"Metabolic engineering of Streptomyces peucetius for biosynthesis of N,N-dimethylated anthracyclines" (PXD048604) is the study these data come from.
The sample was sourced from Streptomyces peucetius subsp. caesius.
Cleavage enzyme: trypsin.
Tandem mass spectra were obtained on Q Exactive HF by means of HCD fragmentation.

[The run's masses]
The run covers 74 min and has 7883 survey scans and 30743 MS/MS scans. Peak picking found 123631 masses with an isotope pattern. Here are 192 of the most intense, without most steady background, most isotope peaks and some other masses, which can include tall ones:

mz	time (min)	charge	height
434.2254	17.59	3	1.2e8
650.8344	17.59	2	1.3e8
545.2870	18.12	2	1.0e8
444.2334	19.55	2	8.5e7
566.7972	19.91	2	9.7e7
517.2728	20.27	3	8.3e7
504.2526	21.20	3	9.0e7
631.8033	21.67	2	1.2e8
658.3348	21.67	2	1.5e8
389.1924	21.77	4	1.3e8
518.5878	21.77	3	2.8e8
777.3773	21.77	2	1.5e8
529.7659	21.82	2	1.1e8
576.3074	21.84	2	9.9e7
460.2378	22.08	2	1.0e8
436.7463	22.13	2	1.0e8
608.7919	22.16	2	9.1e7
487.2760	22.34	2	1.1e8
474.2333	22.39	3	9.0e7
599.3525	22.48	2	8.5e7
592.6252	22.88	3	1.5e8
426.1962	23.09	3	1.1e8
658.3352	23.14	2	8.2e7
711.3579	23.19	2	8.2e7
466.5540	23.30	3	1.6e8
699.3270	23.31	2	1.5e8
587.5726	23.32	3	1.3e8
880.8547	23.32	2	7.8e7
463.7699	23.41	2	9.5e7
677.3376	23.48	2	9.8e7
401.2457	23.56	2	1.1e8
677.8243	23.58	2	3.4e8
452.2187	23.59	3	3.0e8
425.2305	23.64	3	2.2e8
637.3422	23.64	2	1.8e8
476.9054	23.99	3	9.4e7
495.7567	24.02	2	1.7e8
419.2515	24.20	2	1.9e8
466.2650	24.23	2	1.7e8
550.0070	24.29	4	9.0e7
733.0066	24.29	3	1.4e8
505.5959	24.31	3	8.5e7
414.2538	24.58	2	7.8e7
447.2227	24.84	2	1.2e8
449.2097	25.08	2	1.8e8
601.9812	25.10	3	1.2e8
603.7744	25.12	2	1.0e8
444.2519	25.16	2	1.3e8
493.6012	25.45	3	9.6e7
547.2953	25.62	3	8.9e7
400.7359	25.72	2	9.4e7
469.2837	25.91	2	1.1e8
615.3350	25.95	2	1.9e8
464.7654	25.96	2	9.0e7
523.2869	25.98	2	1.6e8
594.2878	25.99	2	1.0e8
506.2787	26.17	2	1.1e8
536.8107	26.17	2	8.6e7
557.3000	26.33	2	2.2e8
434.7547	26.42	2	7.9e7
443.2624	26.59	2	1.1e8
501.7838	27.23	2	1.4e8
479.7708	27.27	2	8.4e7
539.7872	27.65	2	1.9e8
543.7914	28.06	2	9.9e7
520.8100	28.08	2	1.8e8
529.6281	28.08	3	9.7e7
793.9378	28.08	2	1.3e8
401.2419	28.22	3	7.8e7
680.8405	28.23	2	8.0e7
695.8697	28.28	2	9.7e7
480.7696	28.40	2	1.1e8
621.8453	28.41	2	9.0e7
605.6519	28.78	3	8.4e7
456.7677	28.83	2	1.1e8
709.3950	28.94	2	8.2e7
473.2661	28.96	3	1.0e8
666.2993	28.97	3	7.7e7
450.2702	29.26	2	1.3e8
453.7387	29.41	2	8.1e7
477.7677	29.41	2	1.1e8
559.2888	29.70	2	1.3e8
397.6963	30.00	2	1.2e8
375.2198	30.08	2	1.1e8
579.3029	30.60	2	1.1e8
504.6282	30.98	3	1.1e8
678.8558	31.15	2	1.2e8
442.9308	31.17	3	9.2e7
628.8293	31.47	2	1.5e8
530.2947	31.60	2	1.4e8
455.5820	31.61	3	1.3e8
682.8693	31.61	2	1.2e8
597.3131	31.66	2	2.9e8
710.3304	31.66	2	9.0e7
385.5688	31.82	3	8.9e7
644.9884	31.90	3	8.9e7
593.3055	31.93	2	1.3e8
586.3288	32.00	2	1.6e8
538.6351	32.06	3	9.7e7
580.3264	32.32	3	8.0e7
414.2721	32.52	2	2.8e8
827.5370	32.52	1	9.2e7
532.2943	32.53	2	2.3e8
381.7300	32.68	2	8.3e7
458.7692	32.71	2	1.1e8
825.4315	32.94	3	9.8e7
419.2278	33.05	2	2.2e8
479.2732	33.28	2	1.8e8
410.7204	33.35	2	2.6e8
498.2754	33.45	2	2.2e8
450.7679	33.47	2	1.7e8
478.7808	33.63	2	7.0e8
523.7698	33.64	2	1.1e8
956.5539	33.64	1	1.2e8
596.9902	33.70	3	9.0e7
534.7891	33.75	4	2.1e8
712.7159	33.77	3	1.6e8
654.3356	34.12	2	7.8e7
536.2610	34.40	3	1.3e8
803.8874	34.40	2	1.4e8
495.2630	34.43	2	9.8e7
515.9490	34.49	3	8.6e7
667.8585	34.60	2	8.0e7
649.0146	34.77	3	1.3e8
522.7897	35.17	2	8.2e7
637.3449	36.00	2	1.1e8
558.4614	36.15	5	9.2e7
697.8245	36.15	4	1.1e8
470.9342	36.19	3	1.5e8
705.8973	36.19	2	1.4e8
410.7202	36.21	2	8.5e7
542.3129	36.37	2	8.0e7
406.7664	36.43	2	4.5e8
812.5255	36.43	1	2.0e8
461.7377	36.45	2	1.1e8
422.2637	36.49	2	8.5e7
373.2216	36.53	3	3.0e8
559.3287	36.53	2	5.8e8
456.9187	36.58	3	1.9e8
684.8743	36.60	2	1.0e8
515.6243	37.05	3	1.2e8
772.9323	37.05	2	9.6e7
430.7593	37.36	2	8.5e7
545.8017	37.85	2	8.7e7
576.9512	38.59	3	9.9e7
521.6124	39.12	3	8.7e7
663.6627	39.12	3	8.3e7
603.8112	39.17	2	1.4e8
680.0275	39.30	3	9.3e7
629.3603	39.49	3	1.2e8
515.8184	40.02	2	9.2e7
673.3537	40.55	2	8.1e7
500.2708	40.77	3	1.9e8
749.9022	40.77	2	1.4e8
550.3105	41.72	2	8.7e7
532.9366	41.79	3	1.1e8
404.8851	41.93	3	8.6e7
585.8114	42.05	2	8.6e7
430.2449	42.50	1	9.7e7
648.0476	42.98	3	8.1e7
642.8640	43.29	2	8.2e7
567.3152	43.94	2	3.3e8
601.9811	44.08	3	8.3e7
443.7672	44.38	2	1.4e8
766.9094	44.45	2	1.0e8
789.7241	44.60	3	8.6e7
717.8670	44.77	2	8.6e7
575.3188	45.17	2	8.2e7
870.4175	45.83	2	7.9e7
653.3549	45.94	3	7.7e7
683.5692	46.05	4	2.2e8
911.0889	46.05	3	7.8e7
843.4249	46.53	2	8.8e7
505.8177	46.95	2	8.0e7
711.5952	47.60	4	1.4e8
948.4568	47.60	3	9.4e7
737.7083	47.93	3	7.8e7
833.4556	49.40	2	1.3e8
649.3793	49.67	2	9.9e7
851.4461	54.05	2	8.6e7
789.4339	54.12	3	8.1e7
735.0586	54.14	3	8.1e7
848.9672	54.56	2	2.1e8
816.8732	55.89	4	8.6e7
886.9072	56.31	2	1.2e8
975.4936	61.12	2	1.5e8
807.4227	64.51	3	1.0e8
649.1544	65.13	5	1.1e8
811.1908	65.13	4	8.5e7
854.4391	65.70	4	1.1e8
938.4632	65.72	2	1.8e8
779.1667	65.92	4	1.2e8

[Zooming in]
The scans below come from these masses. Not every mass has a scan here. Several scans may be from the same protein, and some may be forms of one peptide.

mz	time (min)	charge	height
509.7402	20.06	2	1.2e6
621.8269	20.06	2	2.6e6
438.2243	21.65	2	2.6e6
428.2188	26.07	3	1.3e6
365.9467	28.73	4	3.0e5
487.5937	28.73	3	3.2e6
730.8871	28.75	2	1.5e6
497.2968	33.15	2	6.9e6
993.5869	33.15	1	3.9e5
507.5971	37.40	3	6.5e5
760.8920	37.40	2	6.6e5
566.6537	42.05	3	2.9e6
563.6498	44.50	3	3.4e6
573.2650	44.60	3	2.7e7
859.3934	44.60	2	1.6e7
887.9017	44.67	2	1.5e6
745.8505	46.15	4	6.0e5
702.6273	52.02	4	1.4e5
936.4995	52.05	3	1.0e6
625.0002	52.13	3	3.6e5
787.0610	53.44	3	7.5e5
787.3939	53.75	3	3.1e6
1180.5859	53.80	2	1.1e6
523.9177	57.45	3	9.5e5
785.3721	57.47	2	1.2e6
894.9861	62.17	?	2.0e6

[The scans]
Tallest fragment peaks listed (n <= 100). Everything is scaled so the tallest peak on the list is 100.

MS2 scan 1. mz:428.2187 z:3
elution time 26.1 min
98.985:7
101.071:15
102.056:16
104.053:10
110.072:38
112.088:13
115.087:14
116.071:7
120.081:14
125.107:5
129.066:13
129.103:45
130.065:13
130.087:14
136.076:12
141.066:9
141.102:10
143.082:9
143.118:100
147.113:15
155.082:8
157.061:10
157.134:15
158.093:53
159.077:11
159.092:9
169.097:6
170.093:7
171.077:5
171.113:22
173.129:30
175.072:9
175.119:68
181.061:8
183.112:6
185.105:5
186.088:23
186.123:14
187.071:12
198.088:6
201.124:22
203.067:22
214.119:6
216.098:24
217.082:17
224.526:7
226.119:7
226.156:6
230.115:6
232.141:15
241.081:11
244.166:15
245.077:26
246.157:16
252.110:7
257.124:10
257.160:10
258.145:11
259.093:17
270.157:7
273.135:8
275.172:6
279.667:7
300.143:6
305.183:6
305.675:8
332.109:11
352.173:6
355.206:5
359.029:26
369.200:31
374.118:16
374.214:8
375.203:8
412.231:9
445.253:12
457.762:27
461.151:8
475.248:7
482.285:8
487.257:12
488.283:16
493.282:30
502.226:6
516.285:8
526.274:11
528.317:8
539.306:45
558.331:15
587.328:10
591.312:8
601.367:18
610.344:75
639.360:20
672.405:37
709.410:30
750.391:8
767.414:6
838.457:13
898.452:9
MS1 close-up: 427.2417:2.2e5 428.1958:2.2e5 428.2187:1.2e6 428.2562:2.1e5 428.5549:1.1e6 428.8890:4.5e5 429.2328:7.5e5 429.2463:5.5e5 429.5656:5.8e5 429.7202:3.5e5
Assignment: LSDEEVAGIHGR - firm
From: ATP-binding protein (OGH68_06105, A0ABY6I276)
Fragment matches:
Imm-E: 102.056
Imm-H: 110.072
Imm-R-NH3: 112.088
y(1)-NH3: 158.093
a(2): 173.129
y(1): 175.119
b(2)-H2O: 183.112
y(3)++: 185.105
b(2): 201.124
y(2): 232.141
y(5)++: 270.157
y(6)++: 305.675
internal SDE: 332.109
y(3)-NH3: 352.173
y(7)++: 355.206
y(3): 369.200
internal DEE: 374.118
internal SDEE: 461.151
y(9)-H2O++: 475.248
y(4): 482.285
y(5): 539.306
y(6): 610.344
y(7): 709.410
y(8): 838.457

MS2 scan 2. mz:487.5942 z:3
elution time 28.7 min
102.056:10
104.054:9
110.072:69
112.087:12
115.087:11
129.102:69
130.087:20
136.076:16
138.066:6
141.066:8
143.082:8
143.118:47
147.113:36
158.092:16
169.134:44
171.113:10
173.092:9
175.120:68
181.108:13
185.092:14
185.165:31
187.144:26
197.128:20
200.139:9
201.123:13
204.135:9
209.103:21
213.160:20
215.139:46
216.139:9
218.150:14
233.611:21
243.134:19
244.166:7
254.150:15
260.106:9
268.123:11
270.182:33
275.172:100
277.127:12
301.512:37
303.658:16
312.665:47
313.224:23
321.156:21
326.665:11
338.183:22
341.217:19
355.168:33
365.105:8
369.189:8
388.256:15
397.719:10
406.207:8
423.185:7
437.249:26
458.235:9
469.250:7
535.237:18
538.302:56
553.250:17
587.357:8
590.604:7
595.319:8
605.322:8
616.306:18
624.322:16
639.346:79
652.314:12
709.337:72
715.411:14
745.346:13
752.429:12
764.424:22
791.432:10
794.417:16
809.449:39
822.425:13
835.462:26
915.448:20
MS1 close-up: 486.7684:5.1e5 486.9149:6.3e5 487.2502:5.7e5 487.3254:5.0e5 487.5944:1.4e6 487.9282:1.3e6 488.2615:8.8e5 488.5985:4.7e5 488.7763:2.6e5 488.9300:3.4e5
Assignment: HRGDSVGLTTVYR - firm
From: Transcriptional repressor (OGH68_11380, A0ABY6I4X4)
Fragment matches:
Imm-H: 110.072
Imm-R-NH3: 112.087
Imm-Y: 136.076
y(1)-NH3: 158.092
y(1): 175.120
b(4)++: 233.611
b(5)-H2O++: 268.123
internal VGL: 270.182
b(5)++: 277.127
y(2)-NH3: 321.156
b(6)++: 326.665
y(2): 338.183
b(7)++: 355.168
y(3): 437.249
b(5)-H2O: 535.237
y(4): 538.302
b(5): 553.250
a(6): 624.322
y(5): 639.346
b(6): 652.314
b(7): 709.337
y(6): 752.429
y(7)-H2O: 791.432
y(7): 809.449
b(8): 822.425

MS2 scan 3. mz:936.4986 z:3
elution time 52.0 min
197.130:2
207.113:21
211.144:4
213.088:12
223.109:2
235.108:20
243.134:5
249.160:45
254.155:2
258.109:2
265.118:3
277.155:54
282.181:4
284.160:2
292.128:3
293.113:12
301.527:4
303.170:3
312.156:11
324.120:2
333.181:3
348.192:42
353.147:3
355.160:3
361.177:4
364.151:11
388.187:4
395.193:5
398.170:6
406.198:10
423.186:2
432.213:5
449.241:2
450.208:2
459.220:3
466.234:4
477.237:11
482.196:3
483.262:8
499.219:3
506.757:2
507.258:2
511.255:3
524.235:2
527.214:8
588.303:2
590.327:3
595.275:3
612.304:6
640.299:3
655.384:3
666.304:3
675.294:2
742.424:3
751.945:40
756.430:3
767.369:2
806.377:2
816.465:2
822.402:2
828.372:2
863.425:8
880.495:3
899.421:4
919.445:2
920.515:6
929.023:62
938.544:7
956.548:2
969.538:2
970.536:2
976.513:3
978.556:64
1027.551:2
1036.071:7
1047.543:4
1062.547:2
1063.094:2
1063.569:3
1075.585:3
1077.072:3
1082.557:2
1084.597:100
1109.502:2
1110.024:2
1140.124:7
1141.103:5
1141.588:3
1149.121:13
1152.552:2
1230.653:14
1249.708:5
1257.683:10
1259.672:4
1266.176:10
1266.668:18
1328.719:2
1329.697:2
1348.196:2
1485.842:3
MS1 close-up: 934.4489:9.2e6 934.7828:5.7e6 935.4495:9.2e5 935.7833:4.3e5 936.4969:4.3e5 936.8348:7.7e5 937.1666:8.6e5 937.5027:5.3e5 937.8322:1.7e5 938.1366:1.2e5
Assignment: LYAYEPDVPGAEPRPLTPVSPVGGGLR - firm
Fragment matches:
internal VP: 197.130
internal YA-CO: 207.113
internal PL: 211.144
internal PD: 213.088
internal YA: 235.108
a(2): 249.160
internal GAE: 258.109
internal YE-CO: 265.118
b(2): 277.155
internal PVS: 284.160
internal YE: 293.113
internal PDV: 312.156
b(3): 348.192
internal PGAE: 355.160
internal AYE: 364.151
internal YAY: 398.170
a(4): 483.262
b(4): 511.255
internal YAYE: 527.214
a(5): 612.304
b(5): 640.299
y(7): 655.384
y(8): 742.424
y(15)++: 751.945
y(16)++: 816.465
y(18)++: 880.495
y(19)++: 929.023
y(10): 938.544
y(20)++: 978.556
y(21)-NH3++: 1027.551
y(21)++: 1036.071
y(22)-H2O++: 1075.585
y(22)++: 1084.597
y(23)++: 1149.121
y(24)++: 1230.653
y(25)++: 1266.176
y(25)++ 13C: 1266.668

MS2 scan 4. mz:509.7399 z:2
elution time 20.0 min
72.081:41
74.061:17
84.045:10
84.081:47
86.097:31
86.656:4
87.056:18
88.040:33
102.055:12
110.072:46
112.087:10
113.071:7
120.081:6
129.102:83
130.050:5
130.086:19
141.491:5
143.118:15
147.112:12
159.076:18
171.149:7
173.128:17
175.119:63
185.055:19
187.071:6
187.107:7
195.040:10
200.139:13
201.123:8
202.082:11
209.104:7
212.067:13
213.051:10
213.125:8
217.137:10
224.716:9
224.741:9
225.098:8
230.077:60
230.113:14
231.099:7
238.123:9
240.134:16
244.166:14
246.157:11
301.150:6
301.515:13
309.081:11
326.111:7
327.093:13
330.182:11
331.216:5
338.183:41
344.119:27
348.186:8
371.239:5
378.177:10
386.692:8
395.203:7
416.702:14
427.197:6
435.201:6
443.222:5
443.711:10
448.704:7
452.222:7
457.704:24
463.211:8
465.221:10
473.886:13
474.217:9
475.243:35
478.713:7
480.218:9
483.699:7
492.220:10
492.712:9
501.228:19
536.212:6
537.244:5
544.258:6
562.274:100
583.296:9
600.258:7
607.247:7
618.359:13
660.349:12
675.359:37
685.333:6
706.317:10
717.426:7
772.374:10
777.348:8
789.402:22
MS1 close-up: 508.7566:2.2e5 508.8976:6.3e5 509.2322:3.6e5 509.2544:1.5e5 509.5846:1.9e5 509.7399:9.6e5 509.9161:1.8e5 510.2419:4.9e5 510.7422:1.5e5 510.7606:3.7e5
Assignment: DNNLSHYR - firm
From: Phosphatase (OGH68_12635, A0ABY6I907)
Fragment matches:
Imm-L/I: 86.097
Imm-N: 87.056
a(1): 88.040
Imm-H: 110.072
Imm-R-NH3: 112.087
internal LS-CO: 173.128
y(1): 175.119
internal LS: 201.123
a(2): 202.082
b(2)-H2O: 212.067
b(2)-NH3: 213.051
internal SH: 225.098
b(2): 230.077
b(3)-H2O: 326.111
b(3)-NH3: 327.093
y(2): 338.183
b(3): 344.119
y(6)-NH3++: 386.692
y(6)++: 395.203
y(7)-H2O++: 443.222
y(7)-NH3++: 443.711
y(7)++: 452.222
y(3): 475.243
precursor-NH3++: 501.228
y(4): 562.274
y(5): 675.359
y(6)-NH3: 772.374
y(6): 789.402

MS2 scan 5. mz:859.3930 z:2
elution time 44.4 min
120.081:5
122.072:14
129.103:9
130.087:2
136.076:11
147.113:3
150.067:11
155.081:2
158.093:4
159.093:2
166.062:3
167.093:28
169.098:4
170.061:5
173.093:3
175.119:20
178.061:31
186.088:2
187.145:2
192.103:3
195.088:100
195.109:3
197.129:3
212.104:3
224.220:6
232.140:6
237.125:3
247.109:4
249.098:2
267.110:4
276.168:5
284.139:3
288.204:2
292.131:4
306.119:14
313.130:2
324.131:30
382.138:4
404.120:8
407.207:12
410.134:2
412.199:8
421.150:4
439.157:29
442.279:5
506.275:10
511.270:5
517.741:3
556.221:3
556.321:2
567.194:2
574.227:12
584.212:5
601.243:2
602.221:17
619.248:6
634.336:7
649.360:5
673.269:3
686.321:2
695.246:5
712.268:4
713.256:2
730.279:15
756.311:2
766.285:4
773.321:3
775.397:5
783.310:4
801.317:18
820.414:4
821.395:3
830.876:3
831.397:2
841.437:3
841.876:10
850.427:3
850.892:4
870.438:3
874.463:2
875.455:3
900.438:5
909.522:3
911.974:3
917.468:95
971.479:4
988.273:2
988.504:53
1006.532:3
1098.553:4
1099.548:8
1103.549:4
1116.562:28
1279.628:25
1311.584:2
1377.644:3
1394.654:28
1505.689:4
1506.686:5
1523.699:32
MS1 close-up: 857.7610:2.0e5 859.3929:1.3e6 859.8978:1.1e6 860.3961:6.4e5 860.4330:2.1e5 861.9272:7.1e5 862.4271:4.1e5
Assignment: GHEDYQAPWQVMTR - firm
Fragment matches:
Imm-Y: 136.076
y(1)-NH3: 158.093
Imm-W: 159.093
a(2): 167.093
internal AP: 169.098
y(1): 175.119
b(2): 195.088
internal HE-H2O: 249.098
internal HE: 267.110
y(2): 276.168
internal PW: 284.139
internal YQ: 292.131
b(3)-H2O: 306.119
b(3): 324.131
internal HED: 382.138
y(3): 407.207
internal PWQ: 412.199
b(4)-H2O: 421.150
b(4): 439.157
y(4): 506.275
internal PWQV: 511.270
a(5): 574.227
b(5)-H2O: 584.212
b(5): 602.221
y(5): 634.336
b(6)-H2O: 712.268
b(6)-NH3: 713.256
b(6): 730.279
a(7): 773.321
b(7)-H2O: 783.310
b(7): 801.317
y(6): 820.414
y(13)++: 830.876
y(7)-NH3: 900.438
y(7): 917.468
y(8)-NH3: 971.479
y(8): 988.504
y(9)-H2O: 1098.553
y(9): 1116.562
y(10): 1279.628
b(11): 1311.584
y(11): 1394.654
y(12)-H2O: 1505.689
y(12)-H2O 13C: 1506.686
y(12): 1523.699

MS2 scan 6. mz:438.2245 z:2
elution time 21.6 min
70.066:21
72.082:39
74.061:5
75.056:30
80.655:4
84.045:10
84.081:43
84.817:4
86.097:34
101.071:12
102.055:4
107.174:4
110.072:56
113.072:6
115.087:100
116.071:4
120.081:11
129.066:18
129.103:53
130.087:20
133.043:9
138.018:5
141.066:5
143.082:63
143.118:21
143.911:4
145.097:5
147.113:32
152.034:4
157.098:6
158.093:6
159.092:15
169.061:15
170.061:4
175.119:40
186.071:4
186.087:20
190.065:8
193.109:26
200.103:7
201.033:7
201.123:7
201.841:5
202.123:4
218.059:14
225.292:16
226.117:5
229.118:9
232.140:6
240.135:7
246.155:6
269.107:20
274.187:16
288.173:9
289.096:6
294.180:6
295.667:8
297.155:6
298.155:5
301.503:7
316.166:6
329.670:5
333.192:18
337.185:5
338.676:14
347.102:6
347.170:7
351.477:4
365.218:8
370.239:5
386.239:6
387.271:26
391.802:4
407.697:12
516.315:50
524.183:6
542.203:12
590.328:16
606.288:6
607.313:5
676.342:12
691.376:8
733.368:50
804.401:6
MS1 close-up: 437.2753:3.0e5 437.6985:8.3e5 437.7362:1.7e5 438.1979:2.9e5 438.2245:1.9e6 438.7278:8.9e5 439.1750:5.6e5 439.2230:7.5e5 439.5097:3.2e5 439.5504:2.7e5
Assignment: AAGC(cam)EIVR - firm
From: Phosphatase (OGH68_12635, A0ABY6I907)
Fragment matches:
Imm-V: 72.082
Imm-E-H2O: 84.045
Imm-L/I: 86.097
Imm-E: 102.055
a(2): 115.087
Imm-C(cam): 133.043
b(2): 143.082
y(1)-NH3: 158.093
y(1): 175.119
b(3): 200.103
y(2): 274.187
internal AGC(cam): 289.096
y(5)-H2O++: 329.670
y(5)++: 338.676
internal GC(cam)E: 347.102
y(3): 387.271
y(4): 516.315
y(5): 676.342
y(6): 733.368
y(7): 804.401

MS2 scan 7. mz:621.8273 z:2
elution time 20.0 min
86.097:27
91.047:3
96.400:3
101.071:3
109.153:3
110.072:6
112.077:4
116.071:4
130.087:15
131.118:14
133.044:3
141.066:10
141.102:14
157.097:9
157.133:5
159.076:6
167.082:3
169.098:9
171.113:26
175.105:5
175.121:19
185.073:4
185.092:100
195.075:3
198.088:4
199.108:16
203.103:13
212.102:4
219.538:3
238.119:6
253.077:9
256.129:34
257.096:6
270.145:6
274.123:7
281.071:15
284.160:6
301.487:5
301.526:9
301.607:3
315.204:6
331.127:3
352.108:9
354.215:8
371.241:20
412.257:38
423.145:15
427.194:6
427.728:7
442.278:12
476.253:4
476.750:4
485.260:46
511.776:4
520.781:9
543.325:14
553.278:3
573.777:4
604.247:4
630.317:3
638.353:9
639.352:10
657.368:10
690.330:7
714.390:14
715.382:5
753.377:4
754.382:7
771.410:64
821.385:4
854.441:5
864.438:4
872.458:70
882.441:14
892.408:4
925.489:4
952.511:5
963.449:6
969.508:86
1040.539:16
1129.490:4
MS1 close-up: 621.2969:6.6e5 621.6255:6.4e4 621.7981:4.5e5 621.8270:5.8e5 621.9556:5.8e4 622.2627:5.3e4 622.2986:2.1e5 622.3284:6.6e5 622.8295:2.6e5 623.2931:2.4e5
Assignment: TTAPTGGNTAPVR - firm
From: Transcriptional repressor (OGH68_11380, A0ABY6I4X4)
Fragment matches:
internal TG-H2O: 141.066
internal AP-CO: 141.102
internal TG: 159.076
internal AP: 169.098
internal PT-CO: 171.113
a(2): 175.105
y(1): 175.121
b(2)-H2O: 185.092
internal PT: 199.108
b(2): 203.103
b(3)-H2O: 256.129
internal TAP: 270.145
y(3)-NH3: 354.215
y(3): 371.241
internal PTGGN: 427.194
y(9)-H2O++: 427.728
y(4): 442.278
y(10)-H2O++: 476.253
y(10)-NH3++: 476.750
y(10)++: 485.260
y(11)-H2O++: 511.776
y(11)++: 520.781
y(5): 543.325
y(6)-H2O: 639.352
y(6): 657.368
y(7): 714.390
y(8)-NH3: 754.382
y(8): 771.410
y(9)-H2O: 854.441
y(9): 872.458
y(10): 969.508
y(11): 1040.539
Probable co-eluting peptide: IC(cam)SQDPEPPAK [z=2] - b(2) 274.123, y(3) 315.204, y(4) 412.257, y(6) 638.353, y(7) 753.377

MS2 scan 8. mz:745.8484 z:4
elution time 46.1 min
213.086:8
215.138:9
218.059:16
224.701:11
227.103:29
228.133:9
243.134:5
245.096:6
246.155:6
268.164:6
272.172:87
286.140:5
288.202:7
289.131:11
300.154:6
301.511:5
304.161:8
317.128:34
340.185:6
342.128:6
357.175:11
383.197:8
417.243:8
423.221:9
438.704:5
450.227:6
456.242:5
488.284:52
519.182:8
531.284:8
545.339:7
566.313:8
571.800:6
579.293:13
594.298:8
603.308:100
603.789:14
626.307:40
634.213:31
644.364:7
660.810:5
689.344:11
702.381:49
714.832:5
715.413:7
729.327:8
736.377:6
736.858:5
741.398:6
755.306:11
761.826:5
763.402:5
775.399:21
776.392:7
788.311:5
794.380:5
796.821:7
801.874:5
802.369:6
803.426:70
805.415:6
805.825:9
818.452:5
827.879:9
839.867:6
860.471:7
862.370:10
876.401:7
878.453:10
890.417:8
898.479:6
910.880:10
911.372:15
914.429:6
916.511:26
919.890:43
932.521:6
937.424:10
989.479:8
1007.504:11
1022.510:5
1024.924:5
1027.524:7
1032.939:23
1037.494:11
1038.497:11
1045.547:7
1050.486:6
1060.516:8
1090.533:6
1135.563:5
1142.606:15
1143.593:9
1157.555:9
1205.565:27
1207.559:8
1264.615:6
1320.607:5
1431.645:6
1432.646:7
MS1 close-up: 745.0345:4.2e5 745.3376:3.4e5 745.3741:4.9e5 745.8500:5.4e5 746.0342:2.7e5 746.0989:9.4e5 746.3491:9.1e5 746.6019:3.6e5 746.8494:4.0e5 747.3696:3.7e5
Assignment: C(cam)GVSDDPGHRQGQDTIDPELTVDALER - firm
From: Phosphatase (OGH68_12635, A0ABY6I907)
Fragment matches:
internal DP: 213.086
internal TI: 215.138
b(2): 218.059
internal PE: 227.103
internal EL: 243.134
internal VDA: 286.140
a(3): 289.131
internal DAL: 300.154
y(2): 304.161
b(3): 317.128
internal PEL: 340.185
internal DPE: 342.128
y(3): 417.243
y(4): 488.284
b(5): 519.182
y(10)++: 571.800
y(5): 603.308
b(6): 634.213
y(6): 702.381
y(13)++: 736.377
b(14)++: 755.306
b(15)-H2O++: 796.821
y(7): 803.426
b(15)++: 805.825
b(16)++: 862.370
b(17)-H2O++: 910.880
b(17)-NH3++: 911.372
y(8): 916.511
b(17)++: 919.890
y(9)-H2O: 1027.524
b(19)++: 1032.939
y(9): 1045.547
y(10): 1142.606

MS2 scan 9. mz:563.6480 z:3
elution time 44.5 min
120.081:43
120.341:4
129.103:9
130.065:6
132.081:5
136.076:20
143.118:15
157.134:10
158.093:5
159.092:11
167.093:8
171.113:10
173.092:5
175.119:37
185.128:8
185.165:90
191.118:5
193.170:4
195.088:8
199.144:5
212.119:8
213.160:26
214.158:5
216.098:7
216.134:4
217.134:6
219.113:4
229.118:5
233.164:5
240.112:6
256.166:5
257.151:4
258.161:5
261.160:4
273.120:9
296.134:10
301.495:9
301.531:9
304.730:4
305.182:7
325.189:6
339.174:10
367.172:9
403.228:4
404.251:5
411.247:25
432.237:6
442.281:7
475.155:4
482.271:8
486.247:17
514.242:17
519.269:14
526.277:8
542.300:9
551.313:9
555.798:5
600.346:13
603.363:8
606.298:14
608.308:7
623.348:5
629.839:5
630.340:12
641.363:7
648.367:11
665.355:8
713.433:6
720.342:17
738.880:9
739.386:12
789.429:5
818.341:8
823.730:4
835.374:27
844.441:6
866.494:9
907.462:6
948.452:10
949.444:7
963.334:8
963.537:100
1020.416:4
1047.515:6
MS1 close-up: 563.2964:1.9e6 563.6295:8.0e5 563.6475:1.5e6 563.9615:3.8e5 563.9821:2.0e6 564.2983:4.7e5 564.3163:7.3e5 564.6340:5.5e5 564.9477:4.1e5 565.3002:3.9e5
Assignment: VLFATGHPGGLLDVHR - firm
From: Phosphatase (OGH68_12635, A0ABY6I907)
Fragment matches:
Imm-F: 120.081
y(1)-NH3: 158.093
y(1): 175.119
a(2): 185.165
b(2): 213.160
internal TGH: 296.134
internal PGGL: 325.189
internal ATGH: 367.172
b(8)-H2O++: 403.228
y(3): 411.247
y(9)++: 482.271
y(4): 526.277
y(12)++: 629.839
y(13)++: 665.355
y(14)++: 738.880
y(14)++ 13C: 739.386
y(8): 866.494
y(9): 963.537

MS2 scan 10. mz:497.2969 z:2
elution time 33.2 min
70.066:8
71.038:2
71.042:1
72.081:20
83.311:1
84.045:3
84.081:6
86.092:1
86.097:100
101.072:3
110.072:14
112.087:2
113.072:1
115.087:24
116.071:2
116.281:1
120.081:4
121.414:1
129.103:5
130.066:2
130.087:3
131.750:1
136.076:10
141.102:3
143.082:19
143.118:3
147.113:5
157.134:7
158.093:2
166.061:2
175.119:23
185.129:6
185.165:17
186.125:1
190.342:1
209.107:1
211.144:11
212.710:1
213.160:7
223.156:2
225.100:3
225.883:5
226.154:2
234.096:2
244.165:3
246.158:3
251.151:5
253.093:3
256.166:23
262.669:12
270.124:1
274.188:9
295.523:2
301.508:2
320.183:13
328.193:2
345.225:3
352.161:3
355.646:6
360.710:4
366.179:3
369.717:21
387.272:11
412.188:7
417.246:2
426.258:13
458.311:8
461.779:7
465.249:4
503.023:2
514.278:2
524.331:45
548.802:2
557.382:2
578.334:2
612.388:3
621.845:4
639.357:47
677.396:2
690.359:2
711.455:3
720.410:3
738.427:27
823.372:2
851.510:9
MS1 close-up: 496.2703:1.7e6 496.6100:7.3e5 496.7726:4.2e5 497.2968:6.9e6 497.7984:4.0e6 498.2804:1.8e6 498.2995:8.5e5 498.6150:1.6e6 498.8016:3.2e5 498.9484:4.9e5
Assignment: AALVDHLVR - firm
From: Phosphatase (OGH68_12635, A0ABY6I907)
Fragment matches:
Imm-V: 72.081
Imm-L/I: 86.097
Imm-H: 110.072
Imm-R-NH3: 112.087
a(2): 115.087
b(2): 143.082
internal AL-CO: 157.134
y(1)-NH3: 158.093
y(1): 175.119
internal AL: 185.129
internal LV-CO: 185.165
internal LV: 213.160
internal DH-CO: 225.100
internal DH: 253.093
b(3): 256.166
y(4)++: 262.669
y(2): 274.188
y(5)++: 320.183
internal VDH: 352.161
b(7)++: 360.710
internal DHL: 366.179
y(6)++: 369.717
y(3): 387.272
y(7)++: 426.258
y(8)++: 461.779
internal LVDH: 465.249
y(4): 524.331
y(5): 639.357
b(7): 720.410
y(6): 738.427
y(7): 851.510
Probable co-eluting peptide: LHERGDDLVLVAR [z=3] - y(2) 246.158, b(2) 251.151, y(3) 345.225, y(4) 458.311, y(5) 557.382, b(7) 823.372

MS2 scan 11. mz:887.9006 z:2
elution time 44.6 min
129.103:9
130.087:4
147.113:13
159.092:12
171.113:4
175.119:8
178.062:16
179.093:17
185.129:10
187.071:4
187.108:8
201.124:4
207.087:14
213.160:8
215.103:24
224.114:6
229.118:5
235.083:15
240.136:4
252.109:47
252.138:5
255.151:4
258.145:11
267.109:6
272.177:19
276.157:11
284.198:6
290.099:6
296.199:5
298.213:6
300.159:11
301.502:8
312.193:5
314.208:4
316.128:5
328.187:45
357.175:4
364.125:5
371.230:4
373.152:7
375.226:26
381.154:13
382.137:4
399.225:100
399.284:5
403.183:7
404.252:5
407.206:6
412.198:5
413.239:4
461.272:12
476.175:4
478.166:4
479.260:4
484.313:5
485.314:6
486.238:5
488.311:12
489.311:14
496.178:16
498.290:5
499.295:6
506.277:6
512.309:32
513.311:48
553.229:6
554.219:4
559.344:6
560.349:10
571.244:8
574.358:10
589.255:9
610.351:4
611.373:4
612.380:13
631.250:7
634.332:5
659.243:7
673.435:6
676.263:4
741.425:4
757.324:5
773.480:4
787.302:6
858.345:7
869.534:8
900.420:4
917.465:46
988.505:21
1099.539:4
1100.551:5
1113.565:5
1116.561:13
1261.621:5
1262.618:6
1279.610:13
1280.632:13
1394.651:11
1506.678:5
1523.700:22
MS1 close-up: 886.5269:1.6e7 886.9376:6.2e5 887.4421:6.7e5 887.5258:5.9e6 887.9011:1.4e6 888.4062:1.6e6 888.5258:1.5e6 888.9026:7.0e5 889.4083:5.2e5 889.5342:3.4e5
Assignment: GH(cam)EDYQAPWQVMTR - tentative / (cam)-GHEDYQAPWQVMTR - speculative
Fragment matches under the best match:
Imm-W: 159.092
y(1): 175.119
a(2): 224.114
b(2): 252.109
b(3): 381.154
y(3): 407.206
internal PWQ: 412.198
b(4)-H2O: 478.166
y(8)-NH3++: 486.238
b(4): 496.178
y(4): 506.277
b(9)++: 571.244
a(5): 631.250
y(5): 634.332
b(5): 659.243
b(6): 787.302
b(7): 858.345
y(7): 917.465
y(8): 988.505
y(9)-NH3: 1099.539
y(9)-NH3 13C: 1100.551
y(9): 1116.561
y(10)-H2O: 1261.621
y(10)-H2O 13C: 1262.618
y(10): 1279.610
y(11): 1394.651
y(12)-NH3: 1506.678
y(12): 1523.700

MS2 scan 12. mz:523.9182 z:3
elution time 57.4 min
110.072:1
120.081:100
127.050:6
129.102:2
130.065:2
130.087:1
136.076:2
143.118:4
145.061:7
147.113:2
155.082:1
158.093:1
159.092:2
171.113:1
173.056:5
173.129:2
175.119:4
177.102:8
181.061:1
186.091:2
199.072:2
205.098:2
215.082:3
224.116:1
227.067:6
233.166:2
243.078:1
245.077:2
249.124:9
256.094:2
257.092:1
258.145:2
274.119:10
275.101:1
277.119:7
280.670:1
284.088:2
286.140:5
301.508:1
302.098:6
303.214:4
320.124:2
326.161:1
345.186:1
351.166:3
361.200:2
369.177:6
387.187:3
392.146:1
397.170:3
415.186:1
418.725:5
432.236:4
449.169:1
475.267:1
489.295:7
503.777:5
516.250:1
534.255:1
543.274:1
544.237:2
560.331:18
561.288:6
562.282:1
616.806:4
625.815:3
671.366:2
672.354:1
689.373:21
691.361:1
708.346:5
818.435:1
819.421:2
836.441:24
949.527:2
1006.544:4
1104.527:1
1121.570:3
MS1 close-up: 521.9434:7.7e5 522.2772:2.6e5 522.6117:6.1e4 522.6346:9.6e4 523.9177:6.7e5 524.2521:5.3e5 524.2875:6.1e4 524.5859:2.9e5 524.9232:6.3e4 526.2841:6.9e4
Assignment: DGFEDGLFEAWRK - firm
From: 3-isopropylmalate dehydratase small subunit (leuD, A0ABY6IFC1)
Fragment matches:
Imm-F: 120.081
y(1)-H2O: 129.102
y(1)-NH3: 130.087
internal GL-CO: 143.118
a(2): 145.061
y(1): 147.113
Imm-W: 159.092
internal GL: 171.113
b(2): 173.056
internal GF-CO: 177.102
internal GF: 205.098
internal ED-H2O: 227.067
internal ED: 245.077
internal FE-CO: 249.124
internal FE: 277.119
y(4)++: 280.670
internal EDG-H2O: 284.088
internal DGL: 286.140
internal EDG: 302.098
y(2): 303.214
b(3): 320.124
y(5)++: 345.186
internal FED: 392.146
internal EDGL: 415.186
y(6)++: 418.725
b(4): 449.169
y(7)++: 475.267
y(3): 489.295
y(8)++: 503.777
y(4): 560.331
y(9)++: 561.288
y(10)-H2O++: 616.806
y(10)++: 625.815
y(5)-H2O: 671.366
y(5)-NH3: 672.354
y(5): 689.373
y(6)-H2O: 818.435
y(6)-NH3: 819.421
y(6): 836.441
y(7): 949.527
y(8): 1006.544
y(9): 1121.570

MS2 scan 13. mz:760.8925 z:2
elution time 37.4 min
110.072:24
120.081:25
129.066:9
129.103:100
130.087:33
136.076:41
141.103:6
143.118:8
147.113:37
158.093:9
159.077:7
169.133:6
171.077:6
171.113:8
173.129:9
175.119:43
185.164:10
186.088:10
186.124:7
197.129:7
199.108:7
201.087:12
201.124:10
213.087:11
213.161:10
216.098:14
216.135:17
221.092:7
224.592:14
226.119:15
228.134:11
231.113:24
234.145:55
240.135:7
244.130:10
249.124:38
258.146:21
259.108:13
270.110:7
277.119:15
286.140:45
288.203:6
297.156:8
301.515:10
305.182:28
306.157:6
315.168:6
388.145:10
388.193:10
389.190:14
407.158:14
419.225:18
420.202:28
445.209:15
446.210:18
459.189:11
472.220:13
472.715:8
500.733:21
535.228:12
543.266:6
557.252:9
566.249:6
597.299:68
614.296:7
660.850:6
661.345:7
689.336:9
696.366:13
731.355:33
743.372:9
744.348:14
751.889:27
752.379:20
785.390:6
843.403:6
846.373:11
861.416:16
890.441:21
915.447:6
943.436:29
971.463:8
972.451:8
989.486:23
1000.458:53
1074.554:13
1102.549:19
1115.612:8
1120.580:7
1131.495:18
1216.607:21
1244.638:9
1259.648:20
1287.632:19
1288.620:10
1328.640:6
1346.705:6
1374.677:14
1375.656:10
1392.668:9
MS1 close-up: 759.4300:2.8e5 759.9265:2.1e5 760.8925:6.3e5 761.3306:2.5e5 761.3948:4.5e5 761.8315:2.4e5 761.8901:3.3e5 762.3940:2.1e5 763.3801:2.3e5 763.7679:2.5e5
Assignment: EFEALRDQLNASK - firm
Fragment matches:
Imm-F: 120.081
y(1)-H2O: 129.103
y(1)-NH3: 130.087
y(1): 147.113
y(2)-H2O: 216.135
y(2): 234.145
a(2): 249.124
b(2)-H2O: 259.108
b(2): 277.119
y(3): 305.182
b(3)-H2O: 388.145
y(4): 419.225
b(4)-H2O: 459.189
b(9)-NH3++: 543.266
y(12)++: 696.366
precursor-H2O++: 751.889
precursor-NH3++: 752.379
b(7)-H2O: 843.403
b(7): 861.416
b(8)-H2O: 971.463
b(8)-NH3: 972.451
b(8): 989.486
a(9): 1074.554
b(9): 1102.549
y(10): 1115.612
b(10): 1216.607
y(11): 1244.638
a(11): 1259.648
b(11): 1287.632
b(12): 1374.677

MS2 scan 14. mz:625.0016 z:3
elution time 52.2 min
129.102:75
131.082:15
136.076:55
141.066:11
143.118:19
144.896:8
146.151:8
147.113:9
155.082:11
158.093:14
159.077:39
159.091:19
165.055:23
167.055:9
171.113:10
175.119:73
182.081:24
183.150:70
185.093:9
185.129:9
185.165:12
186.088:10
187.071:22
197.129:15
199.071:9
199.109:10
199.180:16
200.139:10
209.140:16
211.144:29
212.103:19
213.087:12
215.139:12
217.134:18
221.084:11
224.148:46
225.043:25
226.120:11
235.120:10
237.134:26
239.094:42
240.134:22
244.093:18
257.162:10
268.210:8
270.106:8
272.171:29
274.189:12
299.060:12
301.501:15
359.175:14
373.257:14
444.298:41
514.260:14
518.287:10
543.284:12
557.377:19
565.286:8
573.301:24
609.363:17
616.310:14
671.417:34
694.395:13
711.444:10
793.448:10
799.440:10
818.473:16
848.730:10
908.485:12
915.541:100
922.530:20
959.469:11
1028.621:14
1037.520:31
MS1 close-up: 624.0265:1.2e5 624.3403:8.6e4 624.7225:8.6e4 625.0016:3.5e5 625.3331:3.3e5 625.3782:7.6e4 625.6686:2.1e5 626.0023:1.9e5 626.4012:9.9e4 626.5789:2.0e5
Assignment: TGEQDGEKLPFNLAVVR - firm
Fragment matches:
a(2): 131.082
b(2)-H2O: 141.066
y(1)-NH3: 158.093
b(2): 159.077
y(1): 175.119
y(2)-NH3: 257.162
b(3)-H2O: 270.106
y(2): 274.189
internal PFN: 359.175
y(3): 373.257
y(4): 444.298
y(5): 557.377
y(6): 671.417
y(14)++: 793.448
y(7): 818.473
y(8): 915.541
y(9): 1028.621

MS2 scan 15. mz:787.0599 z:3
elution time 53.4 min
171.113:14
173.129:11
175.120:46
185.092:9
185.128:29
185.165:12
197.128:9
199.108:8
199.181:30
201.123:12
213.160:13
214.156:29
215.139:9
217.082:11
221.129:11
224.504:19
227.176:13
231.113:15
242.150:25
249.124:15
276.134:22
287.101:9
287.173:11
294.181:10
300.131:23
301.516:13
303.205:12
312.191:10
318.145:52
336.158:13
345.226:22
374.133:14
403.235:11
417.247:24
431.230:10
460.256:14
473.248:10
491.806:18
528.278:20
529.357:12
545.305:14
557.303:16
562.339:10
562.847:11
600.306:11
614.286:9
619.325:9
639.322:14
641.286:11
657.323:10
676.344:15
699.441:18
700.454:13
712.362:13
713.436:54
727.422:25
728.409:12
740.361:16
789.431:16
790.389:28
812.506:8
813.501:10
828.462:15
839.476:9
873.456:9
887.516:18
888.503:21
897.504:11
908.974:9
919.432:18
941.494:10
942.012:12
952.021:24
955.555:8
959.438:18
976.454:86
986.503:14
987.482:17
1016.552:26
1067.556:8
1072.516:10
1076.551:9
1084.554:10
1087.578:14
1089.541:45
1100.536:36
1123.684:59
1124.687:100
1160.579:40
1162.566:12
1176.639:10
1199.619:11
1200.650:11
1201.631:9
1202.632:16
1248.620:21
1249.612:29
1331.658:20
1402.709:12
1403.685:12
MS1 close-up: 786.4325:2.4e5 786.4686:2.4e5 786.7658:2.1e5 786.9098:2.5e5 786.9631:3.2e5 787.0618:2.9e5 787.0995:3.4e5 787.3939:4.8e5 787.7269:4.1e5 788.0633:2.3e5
Assignment: IAFQGPLSGDNVALGENMQNGVK - good
Fragment matches:
b(2): 185.128
internal ALG: 242.150
internal GDN: 287.101
internal QNG: 300.131
y(3): 303.205
internal SGDN: 374.133
y(4): 417.247
b(4): 460.256
y(5)-NH3: 528.278
y(5): 545.305
y(6): 676.344
b(7): 727.422
y(7): 790.389
y(8): 919.432
y(9)-NH3: 959.438
y(9): 976.454
b(10): 986.503
y(10)-NH3: 1072.516
y(10): 1089.541
b(11): 1100.536
y(11): 1160.579
b(12): 1199.619

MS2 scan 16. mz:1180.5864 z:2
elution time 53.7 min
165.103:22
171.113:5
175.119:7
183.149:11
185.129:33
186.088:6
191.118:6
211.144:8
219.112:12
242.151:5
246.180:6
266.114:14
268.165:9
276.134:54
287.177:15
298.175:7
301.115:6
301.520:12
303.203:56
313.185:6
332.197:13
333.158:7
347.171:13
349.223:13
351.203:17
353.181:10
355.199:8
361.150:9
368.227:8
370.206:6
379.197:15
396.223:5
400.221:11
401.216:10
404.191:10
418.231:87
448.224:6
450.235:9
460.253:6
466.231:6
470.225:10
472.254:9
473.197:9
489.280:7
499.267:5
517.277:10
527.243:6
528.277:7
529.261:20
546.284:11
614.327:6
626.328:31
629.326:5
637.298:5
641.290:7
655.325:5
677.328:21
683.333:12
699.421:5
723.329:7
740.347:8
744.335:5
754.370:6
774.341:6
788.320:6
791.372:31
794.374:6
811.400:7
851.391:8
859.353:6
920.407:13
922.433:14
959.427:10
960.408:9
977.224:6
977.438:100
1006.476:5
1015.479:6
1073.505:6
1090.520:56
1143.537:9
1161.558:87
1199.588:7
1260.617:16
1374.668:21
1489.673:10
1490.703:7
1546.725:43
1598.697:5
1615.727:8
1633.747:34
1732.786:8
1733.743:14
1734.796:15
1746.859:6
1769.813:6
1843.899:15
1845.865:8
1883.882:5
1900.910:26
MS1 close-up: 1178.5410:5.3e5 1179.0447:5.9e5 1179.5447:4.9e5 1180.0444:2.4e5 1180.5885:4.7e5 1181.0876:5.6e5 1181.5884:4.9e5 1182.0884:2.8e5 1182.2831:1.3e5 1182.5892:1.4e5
Relative to scan 15, this peptide measures about 1.00 Da heavier. Recurring here: scan 15's b(2), b(4) and y(3). Shifted by that mass: that scan's y(7) to 791.372, y(9) to 977.438, y(10) to 1090.520, y(11) to 1161.558.
Assignment: IAFQGPLSGDNVALGENMQN(deam)GVK - firm
Fragment matches:
internal VA: 171.113
internal PL-CO: 183.149
b(2): 185.129
internal QG: 186.088
internal AF-CO: 191.118
internal PL: 211.144
internal AF: 219.112
internal ALG: 242.151
y(2): 246.180
internal GPL: 268.165
internal FQ: 276.134
internal PLS: 298.175
internal GEN: 301.115
y(3): 303.203
b(3): 332.197
internal FQG: 333.158
internal AFQ: 347.171
internal GPLS: 355.199
internal QGPL: 396.223
y(4)-H2O: 400.221
internal AFQG: 404.191
y(4): 418.231
b(4): 460.253
internal PLSGD: 470.225
a(5): 489.280
b(5)-H2O: 499.267
b(5): 517.277
y(5)-NH3: 529.261
y(5): 546.284
b(6): 614.327
y(6): 677.328
y(7)-NH3: 774.341
y(7): 791.372
y(8): 920.407
y(18)++: 922.433
y(9)-H2O: 959.427
y(9)-NH3: 960.408
y(9): 977.438
y(20)-NH3++: 1006.476
y(10)-NH3: 1073.505
y(10): 1090.520
y(11)-H2O: 1143.537
y(11): 1161.558
b(12): 1199.588
y(12): 1260.617
y(13): 1374.668
y(14): 1489.673
y(15): 1546.725
y(16)-H2O: 1615.727
y(16): 1633.747
y(17): 1746.859
y(18): 1843.899
y(19)-NH3: 1883.882
y(19): 1900.910

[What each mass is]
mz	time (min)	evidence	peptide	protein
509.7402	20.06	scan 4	DNNLSHYR	Phosphatase (A0ABY6I907)
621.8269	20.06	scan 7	TTAPTGGNTAPVR	Transcriptional repressor (A0ABY6I4X4)
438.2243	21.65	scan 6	AAGC(cam)EIVR	Phosphatase (A0ABY6I907)
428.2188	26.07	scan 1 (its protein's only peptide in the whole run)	LSDEEVAGIHGR	ATP-binding protein (A0ABY6I276) (rests on one peptide)
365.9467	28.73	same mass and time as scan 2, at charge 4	HRGDSVGLTTVYR	Transcriptional repressor (A0ABY6I4X4)
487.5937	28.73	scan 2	HRGDSVGLTTVYR	Transcriptional repressor (A0ABY6I4X4)
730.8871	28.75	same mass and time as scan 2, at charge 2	HRGDSVGLTTVYR	Transcriptional repressor (A0ABY6I4X4)
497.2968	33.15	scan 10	AALVDHLVR	Phosphatase (A0ABY6I907)
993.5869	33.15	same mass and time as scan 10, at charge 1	AALVDHLVR	Phosphatase (A0ABY6I907)
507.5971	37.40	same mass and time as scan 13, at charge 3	EFEALRDQLNASK	-
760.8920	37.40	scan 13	EFEALRDQLNASK	-
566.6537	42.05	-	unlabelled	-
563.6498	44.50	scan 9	VLFATGHPGGLLDVHR	Phosphatase (A0ABY6I907)
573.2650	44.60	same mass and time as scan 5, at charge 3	GHEDYQAPWQVMTR	-
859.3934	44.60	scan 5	GHEDYQAPWQVMTR	-
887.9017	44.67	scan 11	GH(cam)EDYQAPWQVMTR (only a guess)	-
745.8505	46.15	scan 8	C(cam)GVSDDPGHRQGQDTIDPELTVDALER	Phosphatase (A0ABY6I907)
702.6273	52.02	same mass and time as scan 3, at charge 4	LYAYEPDVPGAEPRPLTPVSPVGGGLR	-
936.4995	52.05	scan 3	LYAYEPDVPGAEPRPLTPVSPVGGGLR	-
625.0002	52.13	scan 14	TGEQDGEKLPFNLAVVR	-
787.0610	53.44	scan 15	IAFQGPLSGDNVALGENMQNGVK	-
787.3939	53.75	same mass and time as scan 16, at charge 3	IAFQGPLSGDNVALGENMQN(deam)GVK	-
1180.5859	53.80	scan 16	IAFQGPLSGDNVALGENMQN(deam)GVK	-
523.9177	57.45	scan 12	DGFEDGLFEAWRK	leuD
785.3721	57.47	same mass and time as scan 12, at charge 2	DGFEDGLFEAWRK	leuD
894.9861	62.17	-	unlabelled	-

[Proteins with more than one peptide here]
- Scans 2 and 7: 2 peptides of Transcriptional repressor (OGH68_11380, A0ABY6I4X4). These scans cover residues 2-14 and 46-58 of its 143 residues.
- Scans 4, 6, 8, 9 and 10: 5 peptides of Phosphatase (OGH68_12635, A0ABY6I907). These scans cover residues 7-15, 27-34, 67-93, 108-123 and 131-138 of its 261 residues.